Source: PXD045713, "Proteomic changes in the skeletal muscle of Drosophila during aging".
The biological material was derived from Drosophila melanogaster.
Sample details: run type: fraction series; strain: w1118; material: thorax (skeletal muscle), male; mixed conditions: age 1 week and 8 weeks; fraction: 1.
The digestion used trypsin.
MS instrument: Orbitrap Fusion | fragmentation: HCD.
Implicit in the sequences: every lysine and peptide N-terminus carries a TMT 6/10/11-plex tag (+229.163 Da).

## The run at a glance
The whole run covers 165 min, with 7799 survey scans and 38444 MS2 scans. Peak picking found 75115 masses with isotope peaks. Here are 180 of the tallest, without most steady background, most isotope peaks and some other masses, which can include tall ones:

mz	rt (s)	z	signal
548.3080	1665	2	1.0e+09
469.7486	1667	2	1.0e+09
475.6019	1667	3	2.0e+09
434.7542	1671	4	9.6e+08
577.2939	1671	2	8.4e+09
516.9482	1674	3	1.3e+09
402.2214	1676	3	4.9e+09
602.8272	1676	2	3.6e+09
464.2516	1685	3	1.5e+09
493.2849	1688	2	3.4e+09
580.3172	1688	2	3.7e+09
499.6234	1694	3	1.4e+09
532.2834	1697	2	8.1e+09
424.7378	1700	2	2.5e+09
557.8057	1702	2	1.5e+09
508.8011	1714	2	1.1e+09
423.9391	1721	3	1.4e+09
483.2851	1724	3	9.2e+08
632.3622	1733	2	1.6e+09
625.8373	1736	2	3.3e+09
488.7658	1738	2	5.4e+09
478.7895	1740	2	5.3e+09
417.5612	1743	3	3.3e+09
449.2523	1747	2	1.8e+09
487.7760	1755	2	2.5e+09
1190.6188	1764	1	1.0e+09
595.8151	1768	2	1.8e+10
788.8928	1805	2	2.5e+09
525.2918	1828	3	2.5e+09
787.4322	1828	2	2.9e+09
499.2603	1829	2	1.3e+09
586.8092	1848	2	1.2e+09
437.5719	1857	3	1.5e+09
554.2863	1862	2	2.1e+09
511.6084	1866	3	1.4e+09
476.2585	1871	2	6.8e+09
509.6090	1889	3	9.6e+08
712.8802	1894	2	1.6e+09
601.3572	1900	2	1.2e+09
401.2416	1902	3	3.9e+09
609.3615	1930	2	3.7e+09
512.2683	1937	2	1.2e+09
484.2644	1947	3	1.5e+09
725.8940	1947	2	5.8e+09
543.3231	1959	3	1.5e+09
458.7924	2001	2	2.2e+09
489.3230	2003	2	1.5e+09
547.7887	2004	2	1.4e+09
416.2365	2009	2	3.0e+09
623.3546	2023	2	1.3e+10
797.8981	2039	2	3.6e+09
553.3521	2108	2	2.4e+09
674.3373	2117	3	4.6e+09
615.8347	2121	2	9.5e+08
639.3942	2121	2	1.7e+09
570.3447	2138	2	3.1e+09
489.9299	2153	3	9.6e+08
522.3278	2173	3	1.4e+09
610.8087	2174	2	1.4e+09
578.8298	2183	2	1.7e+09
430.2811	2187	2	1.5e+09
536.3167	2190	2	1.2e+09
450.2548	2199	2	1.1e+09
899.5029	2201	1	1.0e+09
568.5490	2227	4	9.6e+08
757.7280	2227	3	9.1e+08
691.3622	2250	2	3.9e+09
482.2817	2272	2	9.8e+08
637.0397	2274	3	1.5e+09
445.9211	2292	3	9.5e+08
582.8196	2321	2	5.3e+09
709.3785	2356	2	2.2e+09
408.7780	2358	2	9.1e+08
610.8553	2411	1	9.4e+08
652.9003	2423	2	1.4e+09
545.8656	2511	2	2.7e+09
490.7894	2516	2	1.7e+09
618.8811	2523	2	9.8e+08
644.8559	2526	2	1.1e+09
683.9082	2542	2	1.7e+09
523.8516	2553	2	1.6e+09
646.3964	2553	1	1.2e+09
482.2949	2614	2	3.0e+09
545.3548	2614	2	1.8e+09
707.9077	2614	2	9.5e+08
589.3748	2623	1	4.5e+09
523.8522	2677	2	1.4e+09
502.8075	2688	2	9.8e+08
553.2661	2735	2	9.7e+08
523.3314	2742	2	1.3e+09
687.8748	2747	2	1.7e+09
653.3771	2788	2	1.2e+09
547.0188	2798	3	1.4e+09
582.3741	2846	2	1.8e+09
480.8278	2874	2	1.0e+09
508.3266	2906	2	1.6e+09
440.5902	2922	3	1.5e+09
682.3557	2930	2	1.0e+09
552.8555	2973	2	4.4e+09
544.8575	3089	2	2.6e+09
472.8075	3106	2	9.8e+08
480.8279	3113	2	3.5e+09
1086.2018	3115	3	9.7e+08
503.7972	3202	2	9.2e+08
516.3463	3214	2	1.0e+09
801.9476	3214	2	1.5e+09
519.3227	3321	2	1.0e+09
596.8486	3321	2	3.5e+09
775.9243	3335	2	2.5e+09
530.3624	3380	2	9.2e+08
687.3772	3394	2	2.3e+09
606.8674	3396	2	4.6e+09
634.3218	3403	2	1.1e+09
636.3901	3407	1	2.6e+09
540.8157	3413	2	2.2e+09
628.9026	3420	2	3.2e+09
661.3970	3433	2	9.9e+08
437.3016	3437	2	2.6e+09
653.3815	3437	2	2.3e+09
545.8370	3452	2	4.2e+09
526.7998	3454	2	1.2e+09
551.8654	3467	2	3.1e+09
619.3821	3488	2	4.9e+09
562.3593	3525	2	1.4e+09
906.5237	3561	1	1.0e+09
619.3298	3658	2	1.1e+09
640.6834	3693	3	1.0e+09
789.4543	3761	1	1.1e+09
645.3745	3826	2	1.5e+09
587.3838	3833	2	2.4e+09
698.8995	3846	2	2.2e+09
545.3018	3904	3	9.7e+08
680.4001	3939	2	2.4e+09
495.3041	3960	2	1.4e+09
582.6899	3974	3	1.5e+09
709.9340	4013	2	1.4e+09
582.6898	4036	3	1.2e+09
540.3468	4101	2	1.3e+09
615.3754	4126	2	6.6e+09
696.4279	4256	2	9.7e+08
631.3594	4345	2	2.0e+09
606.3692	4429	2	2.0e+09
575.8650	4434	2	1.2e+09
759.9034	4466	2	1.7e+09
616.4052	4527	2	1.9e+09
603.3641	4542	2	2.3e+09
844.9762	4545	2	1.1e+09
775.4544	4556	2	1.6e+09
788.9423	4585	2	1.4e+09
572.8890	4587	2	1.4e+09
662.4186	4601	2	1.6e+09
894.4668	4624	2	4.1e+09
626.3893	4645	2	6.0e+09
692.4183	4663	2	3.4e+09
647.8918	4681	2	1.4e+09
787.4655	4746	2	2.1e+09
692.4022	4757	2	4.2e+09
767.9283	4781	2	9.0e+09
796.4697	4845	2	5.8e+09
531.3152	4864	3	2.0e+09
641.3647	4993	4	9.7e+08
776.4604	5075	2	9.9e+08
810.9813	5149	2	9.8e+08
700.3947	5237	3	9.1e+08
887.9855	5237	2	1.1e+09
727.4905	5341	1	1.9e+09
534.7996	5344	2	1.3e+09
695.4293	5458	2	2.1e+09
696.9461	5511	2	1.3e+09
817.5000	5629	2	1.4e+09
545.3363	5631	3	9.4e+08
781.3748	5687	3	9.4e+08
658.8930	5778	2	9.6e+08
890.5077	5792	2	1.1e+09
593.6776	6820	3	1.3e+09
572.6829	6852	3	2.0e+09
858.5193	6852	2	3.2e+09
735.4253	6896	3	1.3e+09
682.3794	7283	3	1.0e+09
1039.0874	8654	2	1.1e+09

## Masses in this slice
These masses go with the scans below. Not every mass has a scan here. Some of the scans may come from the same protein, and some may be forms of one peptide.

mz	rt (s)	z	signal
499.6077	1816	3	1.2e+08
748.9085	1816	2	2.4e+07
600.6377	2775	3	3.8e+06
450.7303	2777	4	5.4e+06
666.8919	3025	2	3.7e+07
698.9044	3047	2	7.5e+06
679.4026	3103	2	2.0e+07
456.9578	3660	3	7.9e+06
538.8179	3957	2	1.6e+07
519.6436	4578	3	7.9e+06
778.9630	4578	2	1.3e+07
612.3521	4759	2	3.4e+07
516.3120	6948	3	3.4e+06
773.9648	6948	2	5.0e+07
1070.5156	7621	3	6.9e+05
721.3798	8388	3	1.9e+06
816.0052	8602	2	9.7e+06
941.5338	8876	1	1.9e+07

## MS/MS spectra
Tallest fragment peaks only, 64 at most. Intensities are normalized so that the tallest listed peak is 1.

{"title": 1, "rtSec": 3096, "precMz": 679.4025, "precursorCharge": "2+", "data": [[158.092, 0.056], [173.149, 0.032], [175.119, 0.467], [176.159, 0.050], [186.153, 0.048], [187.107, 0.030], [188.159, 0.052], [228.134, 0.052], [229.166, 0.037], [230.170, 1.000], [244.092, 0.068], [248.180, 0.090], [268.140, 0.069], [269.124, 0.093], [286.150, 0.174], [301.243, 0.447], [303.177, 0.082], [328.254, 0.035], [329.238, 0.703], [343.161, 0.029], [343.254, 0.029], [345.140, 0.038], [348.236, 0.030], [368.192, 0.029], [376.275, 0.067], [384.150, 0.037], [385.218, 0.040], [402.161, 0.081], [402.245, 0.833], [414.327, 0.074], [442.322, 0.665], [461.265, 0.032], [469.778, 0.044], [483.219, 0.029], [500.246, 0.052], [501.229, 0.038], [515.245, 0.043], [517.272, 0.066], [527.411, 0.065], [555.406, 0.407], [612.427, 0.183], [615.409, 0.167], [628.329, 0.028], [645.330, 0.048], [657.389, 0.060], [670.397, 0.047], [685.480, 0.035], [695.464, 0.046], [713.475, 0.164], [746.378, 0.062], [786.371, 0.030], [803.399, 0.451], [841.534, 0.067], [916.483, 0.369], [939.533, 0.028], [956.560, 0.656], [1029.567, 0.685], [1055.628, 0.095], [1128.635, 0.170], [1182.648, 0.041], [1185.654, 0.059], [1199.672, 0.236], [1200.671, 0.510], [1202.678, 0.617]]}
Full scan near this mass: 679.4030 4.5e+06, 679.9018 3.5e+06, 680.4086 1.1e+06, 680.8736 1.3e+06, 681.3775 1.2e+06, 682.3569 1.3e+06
Proposed peptide: VLIGTQDVQR
Chance of being right: 99%
Also possible: nothing close
Source protein: Protein purity of essence (poe, Q9VLT5)
Interpreted peaks: 230.170: cleaved tag | 402.245: y3+ | 329.238: b1+ | 1029.567: y9+ | 442.322: b2+ | 956.560: b7+ | 175.119: y1+ | 803.399: y7+ | 301.243: a1+ | 555.406: b3+ | 916.483: y8+ | 612.427: b4+ | 286.150: y2-NH3+ | 713.475: b5+ | 1055.628: b8+ | 303.177: y2+ | 402.161: internal GTQD | 414.327: a2+ | 244.092: internal QD | 841.534: b6+ | 517.272: y4+ | 527.411: a3+ | 746.378: y6+ | 158.092: y1-NH3+ | 500.246: y4-NH3+ | 228.134: internal VQ | 645.330: y5+ | 670.397: p-H2O++ | 695.464: b5-H2O+ | 385.218: y3-NH3+ | 345.140: internal TQD | 685.480: a5+ | 786.371: y7-NH3+ | 343.161: internal QDV | 939.533: b7-NH3+

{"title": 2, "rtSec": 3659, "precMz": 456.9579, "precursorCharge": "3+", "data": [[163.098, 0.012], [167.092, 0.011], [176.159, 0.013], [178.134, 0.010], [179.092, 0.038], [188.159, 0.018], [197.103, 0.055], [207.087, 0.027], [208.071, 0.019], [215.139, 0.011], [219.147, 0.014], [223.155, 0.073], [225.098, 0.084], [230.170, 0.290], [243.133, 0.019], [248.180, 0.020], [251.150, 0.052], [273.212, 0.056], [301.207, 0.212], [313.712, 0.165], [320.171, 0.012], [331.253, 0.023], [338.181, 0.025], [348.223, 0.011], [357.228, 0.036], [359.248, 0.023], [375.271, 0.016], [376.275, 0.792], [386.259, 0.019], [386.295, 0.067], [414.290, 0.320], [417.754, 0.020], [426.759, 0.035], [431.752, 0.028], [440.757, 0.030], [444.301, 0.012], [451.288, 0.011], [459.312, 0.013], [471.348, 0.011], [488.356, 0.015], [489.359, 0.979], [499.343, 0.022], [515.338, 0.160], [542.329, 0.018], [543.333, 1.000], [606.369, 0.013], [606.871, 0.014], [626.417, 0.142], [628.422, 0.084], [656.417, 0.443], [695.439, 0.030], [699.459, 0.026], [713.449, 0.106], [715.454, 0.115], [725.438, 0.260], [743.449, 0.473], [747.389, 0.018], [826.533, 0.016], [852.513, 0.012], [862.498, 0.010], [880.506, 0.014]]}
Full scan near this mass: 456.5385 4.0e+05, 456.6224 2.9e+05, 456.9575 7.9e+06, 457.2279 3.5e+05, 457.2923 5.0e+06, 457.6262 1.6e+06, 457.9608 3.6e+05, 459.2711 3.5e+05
Proposed peptide: ALELSHLK
Chance of being right: 99%
Also possible: nothing close
Source protein: ABC-type glutathione-S-conjugate transporter (MRP, Q7KTC0)
Interpreted peaks: 543.333: b3+ | 489.359: y2+ | 376.275: y1+ | 743.449: b5+ | 656.417: b4+ | 414.290: b2+ | 230.170: cleaved tag | 725.438: b5-H2O+ | 301.207: b1+ | 313.712: y3++ | 515.338: a3+ | 626.417: y3+ | 715.454: a5+ | 713.449: y4+ | 225.098: internal SH | 628.422: a4+ | 223.155: internal HL-CO | 386.295: a2+ | 273.212: a1+ | 197.103: internal SH-CO | 251.150: internal HL | 357.228: y4++ | 440.757: b6++ | 695.439: y4-H2O+ | 431.752: b6-H2O++ | 207.087: internal SH-H2O | 338.181: internal LSH | 359.248: y1-NH3+ | 243.133: internal LE | 826.533: y5+ | 880.506: b6+ | 320.171: internal LSH-H2O | 852.513: a6+ | 215.139: internal LE-CO | 471.348: y2-H2O+ | 348.223: y4-H2O++ | 862.498: b6-H2O+

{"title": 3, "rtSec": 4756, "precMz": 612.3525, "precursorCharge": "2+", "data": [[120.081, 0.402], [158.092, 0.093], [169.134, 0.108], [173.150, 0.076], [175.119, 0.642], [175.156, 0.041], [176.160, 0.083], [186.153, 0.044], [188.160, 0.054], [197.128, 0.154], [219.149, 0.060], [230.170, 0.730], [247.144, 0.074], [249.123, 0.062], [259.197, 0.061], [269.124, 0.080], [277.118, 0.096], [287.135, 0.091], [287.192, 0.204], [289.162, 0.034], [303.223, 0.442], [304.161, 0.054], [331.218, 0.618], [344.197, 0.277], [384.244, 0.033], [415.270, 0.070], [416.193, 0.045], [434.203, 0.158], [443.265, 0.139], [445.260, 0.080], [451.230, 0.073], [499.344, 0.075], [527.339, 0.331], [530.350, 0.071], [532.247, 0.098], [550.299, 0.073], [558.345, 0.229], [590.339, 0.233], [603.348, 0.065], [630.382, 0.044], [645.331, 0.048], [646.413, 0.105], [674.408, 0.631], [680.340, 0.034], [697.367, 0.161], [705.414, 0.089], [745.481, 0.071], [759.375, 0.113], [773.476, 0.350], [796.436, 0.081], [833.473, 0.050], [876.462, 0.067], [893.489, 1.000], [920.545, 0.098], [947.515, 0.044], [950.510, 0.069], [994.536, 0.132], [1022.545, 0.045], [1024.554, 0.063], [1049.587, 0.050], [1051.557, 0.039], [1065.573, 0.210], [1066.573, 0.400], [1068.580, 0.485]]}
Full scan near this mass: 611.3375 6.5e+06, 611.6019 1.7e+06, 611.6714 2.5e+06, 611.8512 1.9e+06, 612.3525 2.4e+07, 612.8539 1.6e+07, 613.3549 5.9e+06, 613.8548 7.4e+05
Proposed peptide: TPVFVFER
Chance of being right: 99%
Also possible: nothing close
Source protein: Protein purity of essence (poe, Q9VLT5)
Interpreted peaks: 893.489: y7+ | 230.170: cleaved tag | 175.119: y1+ | 674.408: b4+ | 331.218: b1+ | 303.223: a1+ | 120.081: imm(F) | 773.476: b5+ | 527.339: b3+ | 344.197: internal PVF | 697.367: y5+ | 434.203: y3-NH3+ | 197.128: internal PV | 443.265: internal PVFV | 169.134: internal PV-CO | 646.413: a4+ | 920.545: b6+ | 277.118: internal FE | 158.092: y1-NH3+ | 287.135: y2-NH3+ | 796.436: y6+ | 499.344: a3+ | 247.144: internal VF | 451.230: y3+ | 550.299: y4+ | 745.481: a5+ | 876.462: y7-NH3+ | 603.348: p-H2O++ | 249.123: internal FE-CO | 219.149: internal VF-CO | 304.161: y2+ | 1049.587: b7+ | 680.340: y5-NH3+

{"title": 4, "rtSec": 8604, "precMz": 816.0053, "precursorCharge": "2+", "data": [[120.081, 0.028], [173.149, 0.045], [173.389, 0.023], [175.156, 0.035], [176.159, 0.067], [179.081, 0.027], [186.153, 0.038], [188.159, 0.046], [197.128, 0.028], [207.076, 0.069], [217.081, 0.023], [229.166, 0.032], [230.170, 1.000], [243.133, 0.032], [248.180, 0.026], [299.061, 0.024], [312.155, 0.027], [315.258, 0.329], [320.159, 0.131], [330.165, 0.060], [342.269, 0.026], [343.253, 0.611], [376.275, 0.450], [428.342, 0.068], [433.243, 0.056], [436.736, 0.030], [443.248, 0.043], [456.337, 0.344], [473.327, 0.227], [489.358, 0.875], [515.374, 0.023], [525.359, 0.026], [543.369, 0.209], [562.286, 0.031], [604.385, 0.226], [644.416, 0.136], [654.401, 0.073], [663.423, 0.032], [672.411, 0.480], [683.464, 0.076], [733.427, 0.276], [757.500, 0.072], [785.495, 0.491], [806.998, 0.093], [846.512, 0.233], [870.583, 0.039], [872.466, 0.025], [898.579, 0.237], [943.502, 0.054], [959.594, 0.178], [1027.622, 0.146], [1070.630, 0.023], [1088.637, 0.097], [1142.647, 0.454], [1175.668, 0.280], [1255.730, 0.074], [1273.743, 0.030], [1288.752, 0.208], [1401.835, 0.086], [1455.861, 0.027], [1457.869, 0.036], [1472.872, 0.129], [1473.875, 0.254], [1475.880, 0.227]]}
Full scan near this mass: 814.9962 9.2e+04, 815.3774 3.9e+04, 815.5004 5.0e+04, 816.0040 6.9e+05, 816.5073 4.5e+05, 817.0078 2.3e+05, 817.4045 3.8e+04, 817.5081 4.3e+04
Proposed peptide: LLSELIEDLK
Chance of being right: 99%
Also possible: nothing close
Source protein: Protein purity of essence (poe, Q9VLT5)
Interpreted peaks: 230.170: cleaved tag | 489.358: y2+ | 343.253: b1+ | 785.495: b5+ | 672.411: b4+ | 1142.647: b8+ | 376.275: y1+ | 456.337: b2+ | 315.258: a1+ | 1175.668: y8+ | 733.427: y4+ | 898.579: b6+ | 846.512: y5+ | 604.385: y3+ | 543.369: b3+ | 1288.752: y9+ | 959.594: y6+ | 1027.622: b7+ | 644.416: a4+ | 1088.637: y7+ | 806.998: p-H2O++ | 1255.730: b9+ | 654.401: b4-H2O+ | 757.500: a5+ | 428.342: a2+ | 330.165: internal LSE | 443.248: internal LSEL | 870.583: a6+ | 243.133: internal EL | 312.155: internal LSE-H2O | 525.359: b3-H2O+ | 1070.630: y7-H2O+ | 515.374: a3+ | 217.081: internal SE

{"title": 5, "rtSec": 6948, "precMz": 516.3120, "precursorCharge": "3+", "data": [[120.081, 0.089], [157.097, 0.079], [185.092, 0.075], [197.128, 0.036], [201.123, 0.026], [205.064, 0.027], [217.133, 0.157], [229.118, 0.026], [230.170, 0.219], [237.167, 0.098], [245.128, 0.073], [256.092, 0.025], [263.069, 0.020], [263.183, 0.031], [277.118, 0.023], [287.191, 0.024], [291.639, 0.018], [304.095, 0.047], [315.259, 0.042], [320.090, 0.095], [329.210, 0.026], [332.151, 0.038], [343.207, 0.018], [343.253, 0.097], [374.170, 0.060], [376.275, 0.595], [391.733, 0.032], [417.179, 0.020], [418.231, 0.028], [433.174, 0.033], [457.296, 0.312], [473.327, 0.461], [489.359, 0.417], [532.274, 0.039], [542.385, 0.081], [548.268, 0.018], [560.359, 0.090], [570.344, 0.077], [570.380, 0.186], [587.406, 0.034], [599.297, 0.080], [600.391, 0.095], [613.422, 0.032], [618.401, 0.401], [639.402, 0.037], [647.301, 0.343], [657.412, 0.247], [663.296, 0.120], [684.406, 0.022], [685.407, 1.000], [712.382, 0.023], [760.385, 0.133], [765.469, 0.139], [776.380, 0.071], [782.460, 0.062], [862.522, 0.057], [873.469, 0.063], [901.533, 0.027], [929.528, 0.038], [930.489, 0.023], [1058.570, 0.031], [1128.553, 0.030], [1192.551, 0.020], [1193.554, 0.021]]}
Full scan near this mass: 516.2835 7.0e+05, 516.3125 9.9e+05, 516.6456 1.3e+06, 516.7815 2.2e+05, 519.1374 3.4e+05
Proposed peptide: INLDPFEIK
Chance of being right: 99%
Also possible: nothing close
Source protein: ABC-type glutathione-S-conjugate transporter (MRP, Q7KTC0)
Interpreted peaks: 685.407: b4+ | 376.275: y1+ | 489.359: y2+ | 618.401: y3+ | 457.296: b2+ | 657.412: a4+ | 230.170: cleaved tag | 570.380: b3+ | 217.133: internal PF-CO | 765.469: y4+ | 343.253: b1+ | 600.391: y3-H2O+ | 120.081: imm(F) | 542.385: a3+ | 245.128: internal PF | 782.460: b5+ | 374.170: internal PFE | 862.522: y5+ | 315.259: a1+ | 929.528: b6+ | 1058.570: b7+ | 901.533: a6+ | 229.118: internal LD | 201.123: internal LD-CO | 277.118: internal FE

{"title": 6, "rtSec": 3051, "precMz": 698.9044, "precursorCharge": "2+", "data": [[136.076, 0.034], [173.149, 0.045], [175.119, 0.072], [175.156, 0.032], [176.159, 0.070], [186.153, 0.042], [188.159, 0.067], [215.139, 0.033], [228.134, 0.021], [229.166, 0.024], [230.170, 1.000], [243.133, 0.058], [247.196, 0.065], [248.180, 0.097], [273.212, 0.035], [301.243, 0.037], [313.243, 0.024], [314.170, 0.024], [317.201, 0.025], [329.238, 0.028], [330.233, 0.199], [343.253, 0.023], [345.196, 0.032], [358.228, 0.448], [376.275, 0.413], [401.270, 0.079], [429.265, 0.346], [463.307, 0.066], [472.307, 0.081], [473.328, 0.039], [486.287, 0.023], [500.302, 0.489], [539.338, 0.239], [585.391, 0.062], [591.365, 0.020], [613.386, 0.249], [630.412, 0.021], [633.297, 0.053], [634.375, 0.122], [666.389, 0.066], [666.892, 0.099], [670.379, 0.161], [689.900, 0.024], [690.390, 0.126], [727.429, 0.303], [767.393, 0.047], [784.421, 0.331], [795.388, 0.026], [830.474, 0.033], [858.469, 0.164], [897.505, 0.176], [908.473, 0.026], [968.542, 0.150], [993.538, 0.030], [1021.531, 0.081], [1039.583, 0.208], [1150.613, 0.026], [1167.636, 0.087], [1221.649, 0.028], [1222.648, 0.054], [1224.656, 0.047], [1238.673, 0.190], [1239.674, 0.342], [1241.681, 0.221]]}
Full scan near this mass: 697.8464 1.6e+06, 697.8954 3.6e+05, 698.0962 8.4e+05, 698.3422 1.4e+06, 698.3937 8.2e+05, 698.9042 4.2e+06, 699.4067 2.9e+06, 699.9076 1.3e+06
Proposed peptide: QAAINMYK
Chance of being right: 99%
Also possible: nothing close
Source protein: FI11325p (Dmel\CG5567, Q9VVL5)
Interpreted peaks: 230.170: cleaved tag | 500.302: b3+ | 358.228: b1+ | 376.275: y1+ | 429.265: b2+ | 784.421: y4+ | 727.429: b5+ | 613.386: b4+ | 539.338: y2+ | 1039.583: y7+ | 330.233: a1+ | 897.505: y5+ | 858.469: b6+ | 670.379: y3+ | 968.542: y6+ | 690.390: p-NH3++ | 1021.531: b7+ | 472.307: a3+ | 401.270: a2+ | 585.391: a4+ | 767.393: y4-NH3+ | 136.076: imm(Y) | 830.474: a6+ | 993.538: a7+ | 689.900: p-H2O++ | 228.134: internal IN

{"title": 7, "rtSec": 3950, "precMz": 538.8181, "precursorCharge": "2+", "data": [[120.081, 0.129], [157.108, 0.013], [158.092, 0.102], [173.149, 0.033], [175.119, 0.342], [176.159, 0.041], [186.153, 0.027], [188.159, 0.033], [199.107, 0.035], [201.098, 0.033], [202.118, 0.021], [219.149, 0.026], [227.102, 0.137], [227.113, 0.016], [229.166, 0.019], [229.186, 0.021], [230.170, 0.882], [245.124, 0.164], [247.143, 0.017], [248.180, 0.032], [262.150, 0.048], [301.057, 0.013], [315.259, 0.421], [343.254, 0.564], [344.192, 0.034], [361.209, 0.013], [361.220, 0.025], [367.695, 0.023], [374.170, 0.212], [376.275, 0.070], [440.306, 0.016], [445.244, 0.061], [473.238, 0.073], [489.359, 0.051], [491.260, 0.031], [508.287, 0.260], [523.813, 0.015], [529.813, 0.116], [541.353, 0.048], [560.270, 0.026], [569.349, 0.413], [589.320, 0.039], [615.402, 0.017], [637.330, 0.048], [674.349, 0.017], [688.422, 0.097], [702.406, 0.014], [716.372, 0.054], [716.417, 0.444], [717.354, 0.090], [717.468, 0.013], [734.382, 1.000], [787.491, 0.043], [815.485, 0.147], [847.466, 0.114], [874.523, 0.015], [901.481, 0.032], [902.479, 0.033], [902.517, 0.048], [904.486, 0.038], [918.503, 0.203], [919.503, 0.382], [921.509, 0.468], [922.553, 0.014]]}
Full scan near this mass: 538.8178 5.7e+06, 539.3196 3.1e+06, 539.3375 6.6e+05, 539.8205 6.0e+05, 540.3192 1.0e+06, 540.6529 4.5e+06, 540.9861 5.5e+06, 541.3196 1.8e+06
Proposed peptide: LPEFVSR
Chance of being right: 99%
Also possible: nothing close
Source protein: Protein purity of essence (poe, Q9VLT5)
Interpreted peaks: 734.382: y6+ | 230.170: cleaved tag | 343.254: b1+ | 716.417: b4+ | 315.259: a1+ | 569.349: b3+ | 175.119: y1+ | 508.287: y4+ | 374.170: internal PEF | 245.124: y2-NH3+ | 815.485: b5+ | 227.102: internal PE | 120.081: imm(F) | 529.813: p-H2O++ | 158.092: y1-NH3+ | 688.422: a4+ | 717.354: y6-NH3+ | 473.238: internal PEFV | 716.372: y6-H2O+ | 541.353: a3+ | 637.330: y5+ | 262.150: y2+ | 902.517: b6+ | 787.491: a5+ | 199.107: internal PE-CO | 344.192: y3-NH3+ | 491.260: y4-NH3+ | 219.149: internal FV-CO | 560.270: internal PEFVS | 361.220: y3+ | 367.695: y6++ | 247.143: internal FV | 440.306: b2+ | 874.523: a6+ | 157.108: y1-H2O+

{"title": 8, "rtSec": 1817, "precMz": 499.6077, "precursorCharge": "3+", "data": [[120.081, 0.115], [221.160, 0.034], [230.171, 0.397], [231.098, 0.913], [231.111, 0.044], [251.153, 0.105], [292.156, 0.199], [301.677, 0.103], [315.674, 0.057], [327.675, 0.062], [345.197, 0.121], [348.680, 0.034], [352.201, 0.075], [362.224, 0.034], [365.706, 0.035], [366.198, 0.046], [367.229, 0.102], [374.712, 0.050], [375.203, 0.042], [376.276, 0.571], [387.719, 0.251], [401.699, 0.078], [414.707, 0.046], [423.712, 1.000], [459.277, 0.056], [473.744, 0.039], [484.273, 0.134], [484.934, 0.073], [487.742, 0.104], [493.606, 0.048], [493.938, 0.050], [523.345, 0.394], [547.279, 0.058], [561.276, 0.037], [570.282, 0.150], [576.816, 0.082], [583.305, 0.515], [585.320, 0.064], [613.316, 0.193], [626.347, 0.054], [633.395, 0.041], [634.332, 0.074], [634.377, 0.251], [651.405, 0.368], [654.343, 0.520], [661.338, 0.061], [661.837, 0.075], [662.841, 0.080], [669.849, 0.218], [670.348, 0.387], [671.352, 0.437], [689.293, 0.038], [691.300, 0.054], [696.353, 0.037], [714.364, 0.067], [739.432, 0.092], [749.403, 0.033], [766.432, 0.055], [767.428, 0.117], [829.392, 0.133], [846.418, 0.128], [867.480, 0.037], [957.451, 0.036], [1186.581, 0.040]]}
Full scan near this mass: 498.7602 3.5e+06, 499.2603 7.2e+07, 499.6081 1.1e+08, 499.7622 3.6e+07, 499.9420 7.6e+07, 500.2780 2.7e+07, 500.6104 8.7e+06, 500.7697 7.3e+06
Proposed peptide: DRETDQFK
Chance of being right: 99%
Also possible: nothing close
Source protein: Eukaryotic translation initiation factor 4H (eIF4H1, X2JC79)
Interpreted peaks: 423.712: b5++ | 231.098: internal ET | 376.276: y1+ | 230.171: cleaved tag | 523.345: y2+ | 651.405: y3+ | 634.377: y3-NH3+ | 613.316: b3-NH3+ | 484.273: b2-NH3+ | 829.392: b5-NH3+ | 846.418: b5+ | 345.197: b1+ | 120.081: imm(F) | 251.153: b2++ | 487.742: b6++ | 576.816: y7++ | 714.364: b4-NH3+ | 315.674: b3++ | 766.432: y4+ | 374.712: y4-H2O++ | 493.938: p-NH3+++ | 493.606: p-H2O+++ | 366.198: b4++ | 414.707: b5-H2O++ | 375.203: y4-NH3++ | 633.395: y3-H2O+ | 867.480: y5+ | 561.276: b7++ | 957.451: b6-NH3+ | 749.403: y4-NH3+

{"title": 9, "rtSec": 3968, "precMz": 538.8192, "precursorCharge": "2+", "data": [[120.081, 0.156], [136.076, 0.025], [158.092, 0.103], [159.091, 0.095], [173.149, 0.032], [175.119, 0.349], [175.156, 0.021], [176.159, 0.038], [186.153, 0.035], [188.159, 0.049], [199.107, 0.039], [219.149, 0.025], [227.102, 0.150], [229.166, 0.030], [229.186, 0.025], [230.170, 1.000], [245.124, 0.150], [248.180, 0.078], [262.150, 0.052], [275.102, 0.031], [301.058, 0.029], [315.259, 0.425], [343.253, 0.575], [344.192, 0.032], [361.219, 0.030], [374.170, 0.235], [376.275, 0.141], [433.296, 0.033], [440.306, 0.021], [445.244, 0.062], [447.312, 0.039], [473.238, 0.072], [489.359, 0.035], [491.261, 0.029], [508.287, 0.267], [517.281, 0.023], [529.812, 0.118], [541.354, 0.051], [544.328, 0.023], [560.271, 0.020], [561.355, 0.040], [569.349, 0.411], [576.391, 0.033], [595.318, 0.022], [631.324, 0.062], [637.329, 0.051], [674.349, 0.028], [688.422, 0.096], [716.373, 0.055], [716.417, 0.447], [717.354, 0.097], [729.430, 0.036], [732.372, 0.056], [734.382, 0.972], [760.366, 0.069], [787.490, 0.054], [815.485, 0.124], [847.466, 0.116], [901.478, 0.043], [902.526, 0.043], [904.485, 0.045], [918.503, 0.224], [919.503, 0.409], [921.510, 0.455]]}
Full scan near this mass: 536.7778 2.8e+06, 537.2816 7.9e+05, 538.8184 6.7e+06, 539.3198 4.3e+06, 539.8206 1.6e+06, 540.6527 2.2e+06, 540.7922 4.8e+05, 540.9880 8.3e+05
The same precursor as scan 7 and at about the same time. Shared peaks include that scan's b4+, b5+, y1+, y2+, y3+, y4+, y5+ and y6+.
Proposed peptide: LPEFVSR
Chance of being right: 99%
Also possible: nothing close
Source protein: Protein purity of essence (poe, Q9VLT5)
Interpreted peaks: 230.170: cleaved tag | 734.382: y6+ | 343.253: b1+ | 716.417: b4+ | 315.259: a1+ | 569.349: b3+ | 175.119: y1+ | 508.287: y4+ | 374.170: internal PEF | 120.081: imm(F) | 227.102: internal PE | 245.124: y2-NH3+ | 815.485: b5+ | 529.812: p-H2O++ | 158.092: y1-NH3+ | 717.354: y6-NH3+ | 688.422: a4+ | 473.238: internal PEFV | 716.373: y6-H2O+ | 787.490: a5+ | 262.150: y2+ | 637.329: y5+ | 541.354: a3+ | 199.107: internal PE-CO | 344.192: y3-NH3+ | 361.219: y3+ | 491.261: y4-NH3+ | 440.306: b2+ | 560.271: internal PEFVS

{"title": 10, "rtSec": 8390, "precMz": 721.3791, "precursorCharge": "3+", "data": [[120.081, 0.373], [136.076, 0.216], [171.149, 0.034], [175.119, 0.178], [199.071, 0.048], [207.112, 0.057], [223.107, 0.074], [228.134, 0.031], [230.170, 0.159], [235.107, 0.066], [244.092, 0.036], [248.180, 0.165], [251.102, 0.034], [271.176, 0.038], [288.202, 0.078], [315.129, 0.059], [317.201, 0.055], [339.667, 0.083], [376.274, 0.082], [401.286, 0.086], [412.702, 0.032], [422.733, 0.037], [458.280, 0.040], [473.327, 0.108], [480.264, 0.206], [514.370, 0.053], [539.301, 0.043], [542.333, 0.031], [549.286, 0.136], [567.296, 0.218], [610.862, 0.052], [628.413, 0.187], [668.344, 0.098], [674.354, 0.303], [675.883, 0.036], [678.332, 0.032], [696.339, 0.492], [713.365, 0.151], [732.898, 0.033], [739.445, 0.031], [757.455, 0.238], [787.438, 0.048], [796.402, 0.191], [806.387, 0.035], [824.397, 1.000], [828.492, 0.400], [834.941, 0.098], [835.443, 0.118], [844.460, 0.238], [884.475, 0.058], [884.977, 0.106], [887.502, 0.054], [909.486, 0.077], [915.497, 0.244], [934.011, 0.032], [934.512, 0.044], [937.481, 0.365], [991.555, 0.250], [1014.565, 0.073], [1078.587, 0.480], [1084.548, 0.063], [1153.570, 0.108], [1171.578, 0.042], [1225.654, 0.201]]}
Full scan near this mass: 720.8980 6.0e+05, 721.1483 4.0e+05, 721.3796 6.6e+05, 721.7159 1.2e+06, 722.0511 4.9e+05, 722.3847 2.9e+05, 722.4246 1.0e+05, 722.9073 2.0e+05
Proposed peptide: SYSEQLFSYAENILIR
Chance of being right: 99%
Also possible: nothing close
Source protein: Ubiquitin conjugation factor E4 A (Ube4A, Q9U4F8)
Interpreted peaks: 824.397: b5+ | 696.339: b4+ | 1078.587: y9+ | 828.492: y7+ | 120.081: imm(F) | 937.481: b6+ | 991.555: y8+ | 757.455: y6+ | 567.296: b3+ | 136.076: imm(Y) | 480.264: b2+ | 1225.654: y10+ | 796.402: a5+ | 628.413: y5+ | 175.119: y1+ | 230.170: cleaved tag | 549.286: b3-H2O+ | 1153.570: b8-H2O+ | 668.344: a4+ | 401.286: y3+ | 288.202: y2+ | 909.486: a6+ | 223.107: internal YS-CO | 235.107: internal FS | 1084.548: b7+ | 315.129: internal AEN | 207.112: internal FS-CO | 317.201: b1+ | 514.370: y4+ | 539.301: a3+ | 1171.578: b8+ | 271.176: y2-NH3+ | 244.092: internal EN | 806.387: b5-H2O+ | 251.102: internal YS | 678.332: b4-H2O+ | 739.445: y6-H2O+ | 228.134: internal NI

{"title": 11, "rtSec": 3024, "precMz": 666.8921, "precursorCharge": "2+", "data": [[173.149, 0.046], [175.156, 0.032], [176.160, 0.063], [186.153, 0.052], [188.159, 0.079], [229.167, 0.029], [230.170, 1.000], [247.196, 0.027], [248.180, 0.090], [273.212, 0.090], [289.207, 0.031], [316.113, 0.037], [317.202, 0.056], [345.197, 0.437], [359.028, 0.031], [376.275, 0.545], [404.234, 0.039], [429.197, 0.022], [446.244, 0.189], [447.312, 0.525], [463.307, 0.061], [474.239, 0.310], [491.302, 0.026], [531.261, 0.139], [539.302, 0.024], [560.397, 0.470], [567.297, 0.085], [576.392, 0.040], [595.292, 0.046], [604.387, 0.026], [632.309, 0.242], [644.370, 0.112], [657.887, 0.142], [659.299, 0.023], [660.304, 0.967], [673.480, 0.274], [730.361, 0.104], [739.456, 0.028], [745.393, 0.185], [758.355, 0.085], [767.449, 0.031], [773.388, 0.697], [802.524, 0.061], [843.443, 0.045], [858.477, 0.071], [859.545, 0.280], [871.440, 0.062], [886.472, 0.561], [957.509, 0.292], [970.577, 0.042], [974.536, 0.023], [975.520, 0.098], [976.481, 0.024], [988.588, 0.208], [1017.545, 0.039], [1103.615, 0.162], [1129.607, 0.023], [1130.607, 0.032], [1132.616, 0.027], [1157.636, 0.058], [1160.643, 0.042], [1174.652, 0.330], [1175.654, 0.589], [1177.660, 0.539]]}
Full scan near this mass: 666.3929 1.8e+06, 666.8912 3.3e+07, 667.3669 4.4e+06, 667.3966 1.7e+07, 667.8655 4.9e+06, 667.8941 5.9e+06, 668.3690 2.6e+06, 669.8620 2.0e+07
Proposed peptide: DEGEILAK
Chance of being right: 99%
Also possible: nothing close
Source protein: small monomeric GTPase (Dmel\CG8519, Q9VRY2)
Interpreted peaks: 230.170: cleaved tag | 660.304: b4+ | 773.388: b5+ | 886.472: b6+ | 376.275: y1+ | 447.312: y2+ | 560.397: y3+ | 345.197: b1+ | 474.239: b2+ | 957.509: b7+ | 859.545: y6+ | 673.480: y4+ | 632.309: a4+ | 988.588: y7+ | 446.244: a2+ | 745.393: a5+ | 657.887: p-H2O++ | 531.261: b3+ | 858.477: a6+ | 802.524: y5+ | 317.202: a1+ | 970.577: y7-H2O+ | 316.113: internal EGE | 429.197: internal EGEI

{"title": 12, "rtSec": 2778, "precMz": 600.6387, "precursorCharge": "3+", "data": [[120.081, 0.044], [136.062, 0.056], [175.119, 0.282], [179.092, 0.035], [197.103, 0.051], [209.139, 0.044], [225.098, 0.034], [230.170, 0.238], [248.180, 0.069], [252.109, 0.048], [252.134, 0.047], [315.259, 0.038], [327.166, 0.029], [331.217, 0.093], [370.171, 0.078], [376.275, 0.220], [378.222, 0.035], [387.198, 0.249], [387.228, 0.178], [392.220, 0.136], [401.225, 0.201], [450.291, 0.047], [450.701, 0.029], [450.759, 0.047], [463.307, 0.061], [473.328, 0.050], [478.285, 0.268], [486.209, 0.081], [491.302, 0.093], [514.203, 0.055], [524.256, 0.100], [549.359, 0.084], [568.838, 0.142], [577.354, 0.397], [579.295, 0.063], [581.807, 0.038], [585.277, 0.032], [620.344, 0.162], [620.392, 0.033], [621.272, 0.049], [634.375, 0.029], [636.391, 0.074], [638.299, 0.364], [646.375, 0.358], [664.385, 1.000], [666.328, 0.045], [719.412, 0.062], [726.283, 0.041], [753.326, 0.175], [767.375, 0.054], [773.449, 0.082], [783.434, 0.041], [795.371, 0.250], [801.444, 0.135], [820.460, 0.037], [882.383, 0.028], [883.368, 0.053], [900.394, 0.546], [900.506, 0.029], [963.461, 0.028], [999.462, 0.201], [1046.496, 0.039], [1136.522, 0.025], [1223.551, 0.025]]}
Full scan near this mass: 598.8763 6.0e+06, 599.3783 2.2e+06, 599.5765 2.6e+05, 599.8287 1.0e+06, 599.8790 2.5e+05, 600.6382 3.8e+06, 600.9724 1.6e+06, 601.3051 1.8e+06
Proposed peptide: TFVSHVFDNHPDR
Chance of being right: 99%
Also possible: nothing close
Source protein: Ubiquitin conjugation factor E4 A (Ube4A, Q9U4F8)
Interpreted peaks: 664.385: b4+ | 900.394: y7+ | 577.354: b3+ | 638.299: y5+ | 646.375: b4-H2O+ | 175.119: y1+ | 478.285: b2+ | 387.198: y3+ | 230.170: cleaved tag | 401.225: b5++ | 999.462: y8+ | 753.326: y6+ | 392.220: b5-H2O++ | 801.444: b5+ | 524.256: y4+ | 331.217: b1+ | 549.359: a3+ | 773.449: a5+ | 370.171: y3-NH3+ | 636.391: a4+ | 514.203: internal FDNH | 883.368: y7-NH3+ | 197.103: internal SH-CO | 621.272: y5-NH3+ | 252.109: internal NH | 450.291: a2+ | 450.759: b6++ | 120.081: imm(F) | 783.434: b5-H2O+ | 581.807: b8++ | 225.098: internal SH | 900.506: b6+ | 450.701: y7++ | 882.383: y7-H2O+ | 1136.522: y9+ | 1223.551: y10+

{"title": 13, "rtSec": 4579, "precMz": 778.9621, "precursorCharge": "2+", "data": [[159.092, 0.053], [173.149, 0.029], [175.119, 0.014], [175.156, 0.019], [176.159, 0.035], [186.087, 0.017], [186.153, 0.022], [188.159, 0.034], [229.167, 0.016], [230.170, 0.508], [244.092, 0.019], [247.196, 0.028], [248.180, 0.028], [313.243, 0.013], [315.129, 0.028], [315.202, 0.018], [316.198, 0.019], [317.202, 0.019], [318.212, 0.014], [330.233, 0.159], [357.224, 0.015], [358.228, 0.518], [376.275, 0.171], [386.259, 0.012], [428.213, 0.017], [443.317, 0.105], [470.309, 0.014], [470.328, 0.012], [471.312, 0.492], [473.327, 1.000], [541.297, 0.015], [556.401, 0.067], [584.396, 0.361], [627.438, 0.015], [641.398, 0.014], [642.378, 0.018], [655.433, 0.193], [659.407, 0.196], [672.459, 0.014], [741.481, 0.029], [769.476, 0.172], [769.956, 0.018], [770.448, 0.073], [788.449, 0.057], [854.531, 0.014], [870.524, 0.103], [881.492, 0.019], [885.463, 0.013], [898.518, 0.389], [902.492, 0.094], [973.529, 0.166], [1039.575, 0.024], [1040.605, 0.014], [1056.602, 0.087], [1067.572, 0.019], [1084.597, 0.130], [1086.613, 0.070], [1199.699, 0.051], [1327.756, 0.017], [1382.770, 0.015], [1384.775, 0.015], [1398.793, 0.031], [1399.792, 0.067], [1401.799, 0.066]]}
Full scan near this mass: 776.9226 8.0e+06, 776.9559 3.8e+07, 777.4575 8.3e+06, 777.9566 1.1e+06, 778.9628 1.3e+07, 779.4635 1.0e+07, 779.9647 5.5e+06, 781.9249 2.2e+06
Proposed peptide: QLIANEWPK
Chance of being right: 99%
Also possible: nothing close
Source protein: Protein purity of essence (poe, Q9VLT5)
Interpreted peaks: 473.327: y2+ | 358.228: b1+ | 230.170: cleaved tag | 471.312: b2+ | 898.518: b6+ | 584.396: b3+ | 659.407: y3+ | 655.433: b4+ | 769.476: b5+ | 376.275: y1+ | 973.529: y6+ | 330.233: a1+ | 1084.597: b7+ | 443.317: a2+ | 870.524: a6+ | 902.492: y5+ | 1056.602: a7+ | 770.448: p-NH3++ | 1086.613: y7+ | 556.401: a3+ | 788.449: y4+ | 159.092: imm(W) | 1199.699: y8+ | 741.481: a5+ | 315.129: internal ANE | 881.492: b6-NH3+ | 1067.572: b7-NH3+ | 244.092: internal NE | 642.378: y3-NH3+ | 769.956: p-H2O++ | 186.087: internal AN | 428.213: internal IANE | 627.438: a4+ | 641.398: y3-H2O+ | 885.463: y5-NH3+

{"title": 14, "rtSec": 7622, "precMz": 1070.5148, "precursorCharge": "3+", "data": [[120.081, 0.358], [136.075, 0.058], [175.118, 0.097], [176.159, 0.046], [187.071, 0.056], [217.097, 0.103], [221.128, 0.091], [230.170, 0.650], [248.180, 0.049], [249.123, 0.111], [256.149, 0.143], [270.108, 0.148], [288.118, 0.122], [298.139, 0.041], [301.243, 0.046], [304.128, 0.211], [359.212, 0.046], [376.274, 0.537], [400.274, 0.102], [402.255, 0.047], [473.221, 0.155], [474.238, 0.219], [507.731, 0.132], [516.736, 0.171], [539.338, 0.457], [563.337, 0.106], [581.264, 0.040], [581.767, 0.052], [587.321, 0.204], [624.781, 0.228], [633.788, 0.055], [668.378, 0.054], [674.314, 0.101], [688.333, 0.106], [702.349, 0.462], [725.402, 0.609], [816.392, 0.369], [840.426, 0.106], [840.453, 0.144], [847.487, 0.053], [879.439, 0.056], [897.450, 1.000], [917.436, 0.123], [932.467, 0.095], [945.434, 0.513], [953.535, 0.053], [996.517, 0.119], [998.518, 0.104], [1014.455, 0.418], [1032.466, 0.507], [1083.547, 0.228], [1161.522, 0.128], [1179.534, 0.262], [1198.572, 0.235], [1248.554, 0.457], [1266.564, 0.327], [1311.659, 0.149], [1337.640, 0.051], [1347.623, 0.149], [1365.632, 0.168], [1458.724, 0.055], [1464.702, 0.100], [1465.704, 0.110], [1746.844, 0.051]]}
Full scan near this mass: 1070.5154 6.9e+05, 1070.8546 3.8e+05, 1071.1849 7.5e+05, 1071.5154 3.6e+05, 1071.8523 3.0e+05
Proposed peptide: EDLDNESFSVVGETFIDSVGDGEYK
Chance of being right: 99%
Also possible: nothing close
Source protein: IP21136p (CG33779-RA, B3DNH2)
Interpreted peaks: 897.450: y6+ | 230.170: cleaved tag | 725.402: y4+ | 376.274: y1+ | 945.434: b6+ | 1032.466: b7+ | 702.349: b4+ | 1248.554: b9-H2O+ | 539.338: y2+ | 1014.455: b7-H2O+ | 816.392: b5+ | 120.081: imm(F) | 1266.564: b9+ | 1179.534: b8+ | 1198.572: y9+ | 1083.547: y8+ | 474.238: b2+ | 587.321: b3+ | 1365.632: b10+ | 1311.659: y10+ | 1347.623: b10-H2O+ | 270.108: internal GET-H2O | 1161.522: b8-H2O+ | 917.436: a6+ | 288.118: internal GET | 996.517: y7+ | 249.123: internal TF | 1465.704: b11+ iso1 | 840.426: y5+ | 1464.702: b11+ | 221.128: internal TF-CO | 136.075: imm(Y) | 187.071: internal GE | 879.439: y6-H2O+ | 1458.724: y11+ | 668.378: y3+ | 1337.640: a10+ | 359.212: b1+

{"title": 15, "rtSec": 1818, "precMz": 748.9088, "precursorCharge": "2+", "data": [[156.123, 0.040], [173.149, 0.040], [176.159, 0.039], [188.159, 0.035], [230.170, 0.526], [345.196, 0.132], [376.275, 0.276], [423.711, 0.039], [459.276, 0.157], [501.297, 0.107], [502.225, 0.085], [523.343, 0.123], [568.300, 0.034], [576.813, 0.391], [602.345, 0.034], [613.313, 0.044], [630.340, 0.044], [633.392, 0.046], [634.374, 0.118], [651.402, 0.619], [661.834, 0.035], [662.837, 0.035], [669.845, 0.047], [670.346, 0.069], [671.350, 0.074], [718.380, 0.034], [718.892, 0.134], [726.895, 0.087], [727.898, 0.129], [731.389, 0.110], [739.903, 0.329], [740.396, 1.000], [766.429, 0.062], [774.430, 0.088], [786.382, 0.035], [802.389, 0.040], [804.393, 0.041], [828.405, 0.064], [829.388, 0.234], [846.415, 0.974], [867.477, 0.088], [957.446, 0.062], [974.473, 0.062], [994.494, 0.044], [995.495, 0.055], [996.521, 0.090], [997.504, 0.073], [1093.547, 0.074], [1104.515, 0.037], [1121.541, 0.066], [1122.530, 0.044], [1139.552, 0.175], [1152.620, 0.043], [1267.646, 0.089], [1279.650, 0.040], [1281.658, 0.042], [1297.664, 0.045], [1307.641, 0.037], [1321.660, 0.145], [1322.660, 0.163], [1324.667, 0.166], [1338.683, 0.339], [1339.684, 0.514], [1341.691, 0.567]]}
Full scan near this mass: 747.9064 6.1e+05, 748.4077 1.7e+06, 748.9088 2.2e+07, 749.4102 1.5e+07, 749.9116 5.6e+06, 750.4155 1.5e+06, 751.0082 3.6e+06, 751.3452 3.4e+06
Same neutral mass as scan 8, in a different charge state and at about the same time. Recurring here: that scan's b5+, b5++, y1+, y2+, y3+, y4+, y5+ and y7++.
Proposed peptide: DRETDQFK
Chance of being right: 99%
Also possible: nothing close
Source protein: Eukaryotic translation initiation factor 4H (eIF4H1, X2JC79)
Interpreted peaks: 740.396: p-NH3++ | 846.415: b5+ | 651.402: y3+ | 230.170: cleaved tag | 576.813: y7++ | 739.903: p-H2O++ | 376.275: y1+ | 829.388: b5-NH3+ | 345.196: b1+ | 523.343: y2+ | 634.374: y3-NH3+ | 731.389: b4+ | 501.297: b2+ | 996.521: y6+ | 867.477: y5+ | 502.225: internal RETD | 1093.547: a7+ | 1121.541: b7+ | 828.405: b5-H2O+ | 766.429: y4+ | 974.473: b6+ | 957.446: b6-NH3+ | 633.392: y3-H2O+ | 630.340: b3+ | 613.313: b3-NH3+ | 1152.620: y7+ | 423.711: b5++ | 1104.515: b7-NH3+ | 602.345: a3+ | 568.300: y7-NH3++

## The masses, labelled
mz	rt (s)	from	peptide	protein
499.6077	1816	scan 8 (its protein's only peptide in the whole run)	DRETDQFK	eIF4H1 (rests on one peptide)
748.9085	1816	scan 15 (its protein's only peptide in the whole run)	DRETDQFK	eIF4H1 (rests on one peptide)
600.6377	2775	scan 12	TFVSHVFDNHPDR	Ube4A
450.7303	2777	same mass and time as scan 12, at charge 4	TFVSHVFDNHPDR	Ube4A
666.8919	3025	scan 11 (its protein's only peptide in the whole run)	DEGEILAK	small monomeric GTPase (Q9VRY2) (rests on one peptide)
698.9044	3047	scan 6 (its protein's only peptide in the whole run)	QAAINMYK	FI11325p (Q9VVL5) (rests on one peptide)
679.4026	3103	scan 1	VLIGTQDVQR	poe
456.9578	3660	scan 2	ALELSHLK	MRP
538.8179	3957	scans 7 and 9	LPEFVSR	poe
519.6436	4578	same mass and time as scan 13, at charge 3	QLIANEWPK	poe
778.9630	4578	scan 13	QLIANEWPK	poe
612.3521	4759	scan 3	TPVFVFER	poe
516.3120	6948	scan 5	INLDPFEIK	MRP
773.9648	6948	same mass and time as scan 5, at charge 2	INLDPFEIK	MRP
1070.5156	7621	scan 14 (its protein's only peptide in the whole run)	EDLDNESFSVVGETFIDSVGDGEYK	IP21136p (B3DNH2) (rests on one peptide)
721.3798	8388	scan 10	SYSEQLFSYAENILIR	Ube4A
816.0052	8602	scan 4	LLSELIEDLK	poe
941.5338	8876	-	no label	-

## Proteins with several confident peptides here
- Scans 1, 3, 4, 7, 9 and 13: 5 peptides of Protein purity of essence (poe, Q9VLT5). These scans cover residues 470-479, 1262-1270, 2507-2516, 3619-3625 and 4453-4460 of its 5322 residues.
- Scans 2 and 5: 2 peptides of ABC-type glutathione-S-conjugate transporter (MRP, Q7KTC0). These scans cover residues 1403-1411 and 1419-1426 of its 1549 residues.
- Scans 10 and 12: 2 peptides of Ubiquitin conjugation factor E4 A (Ube4A, Q9U4F8). These scans cover residues 631-643 and 866-881 of its 993 residues.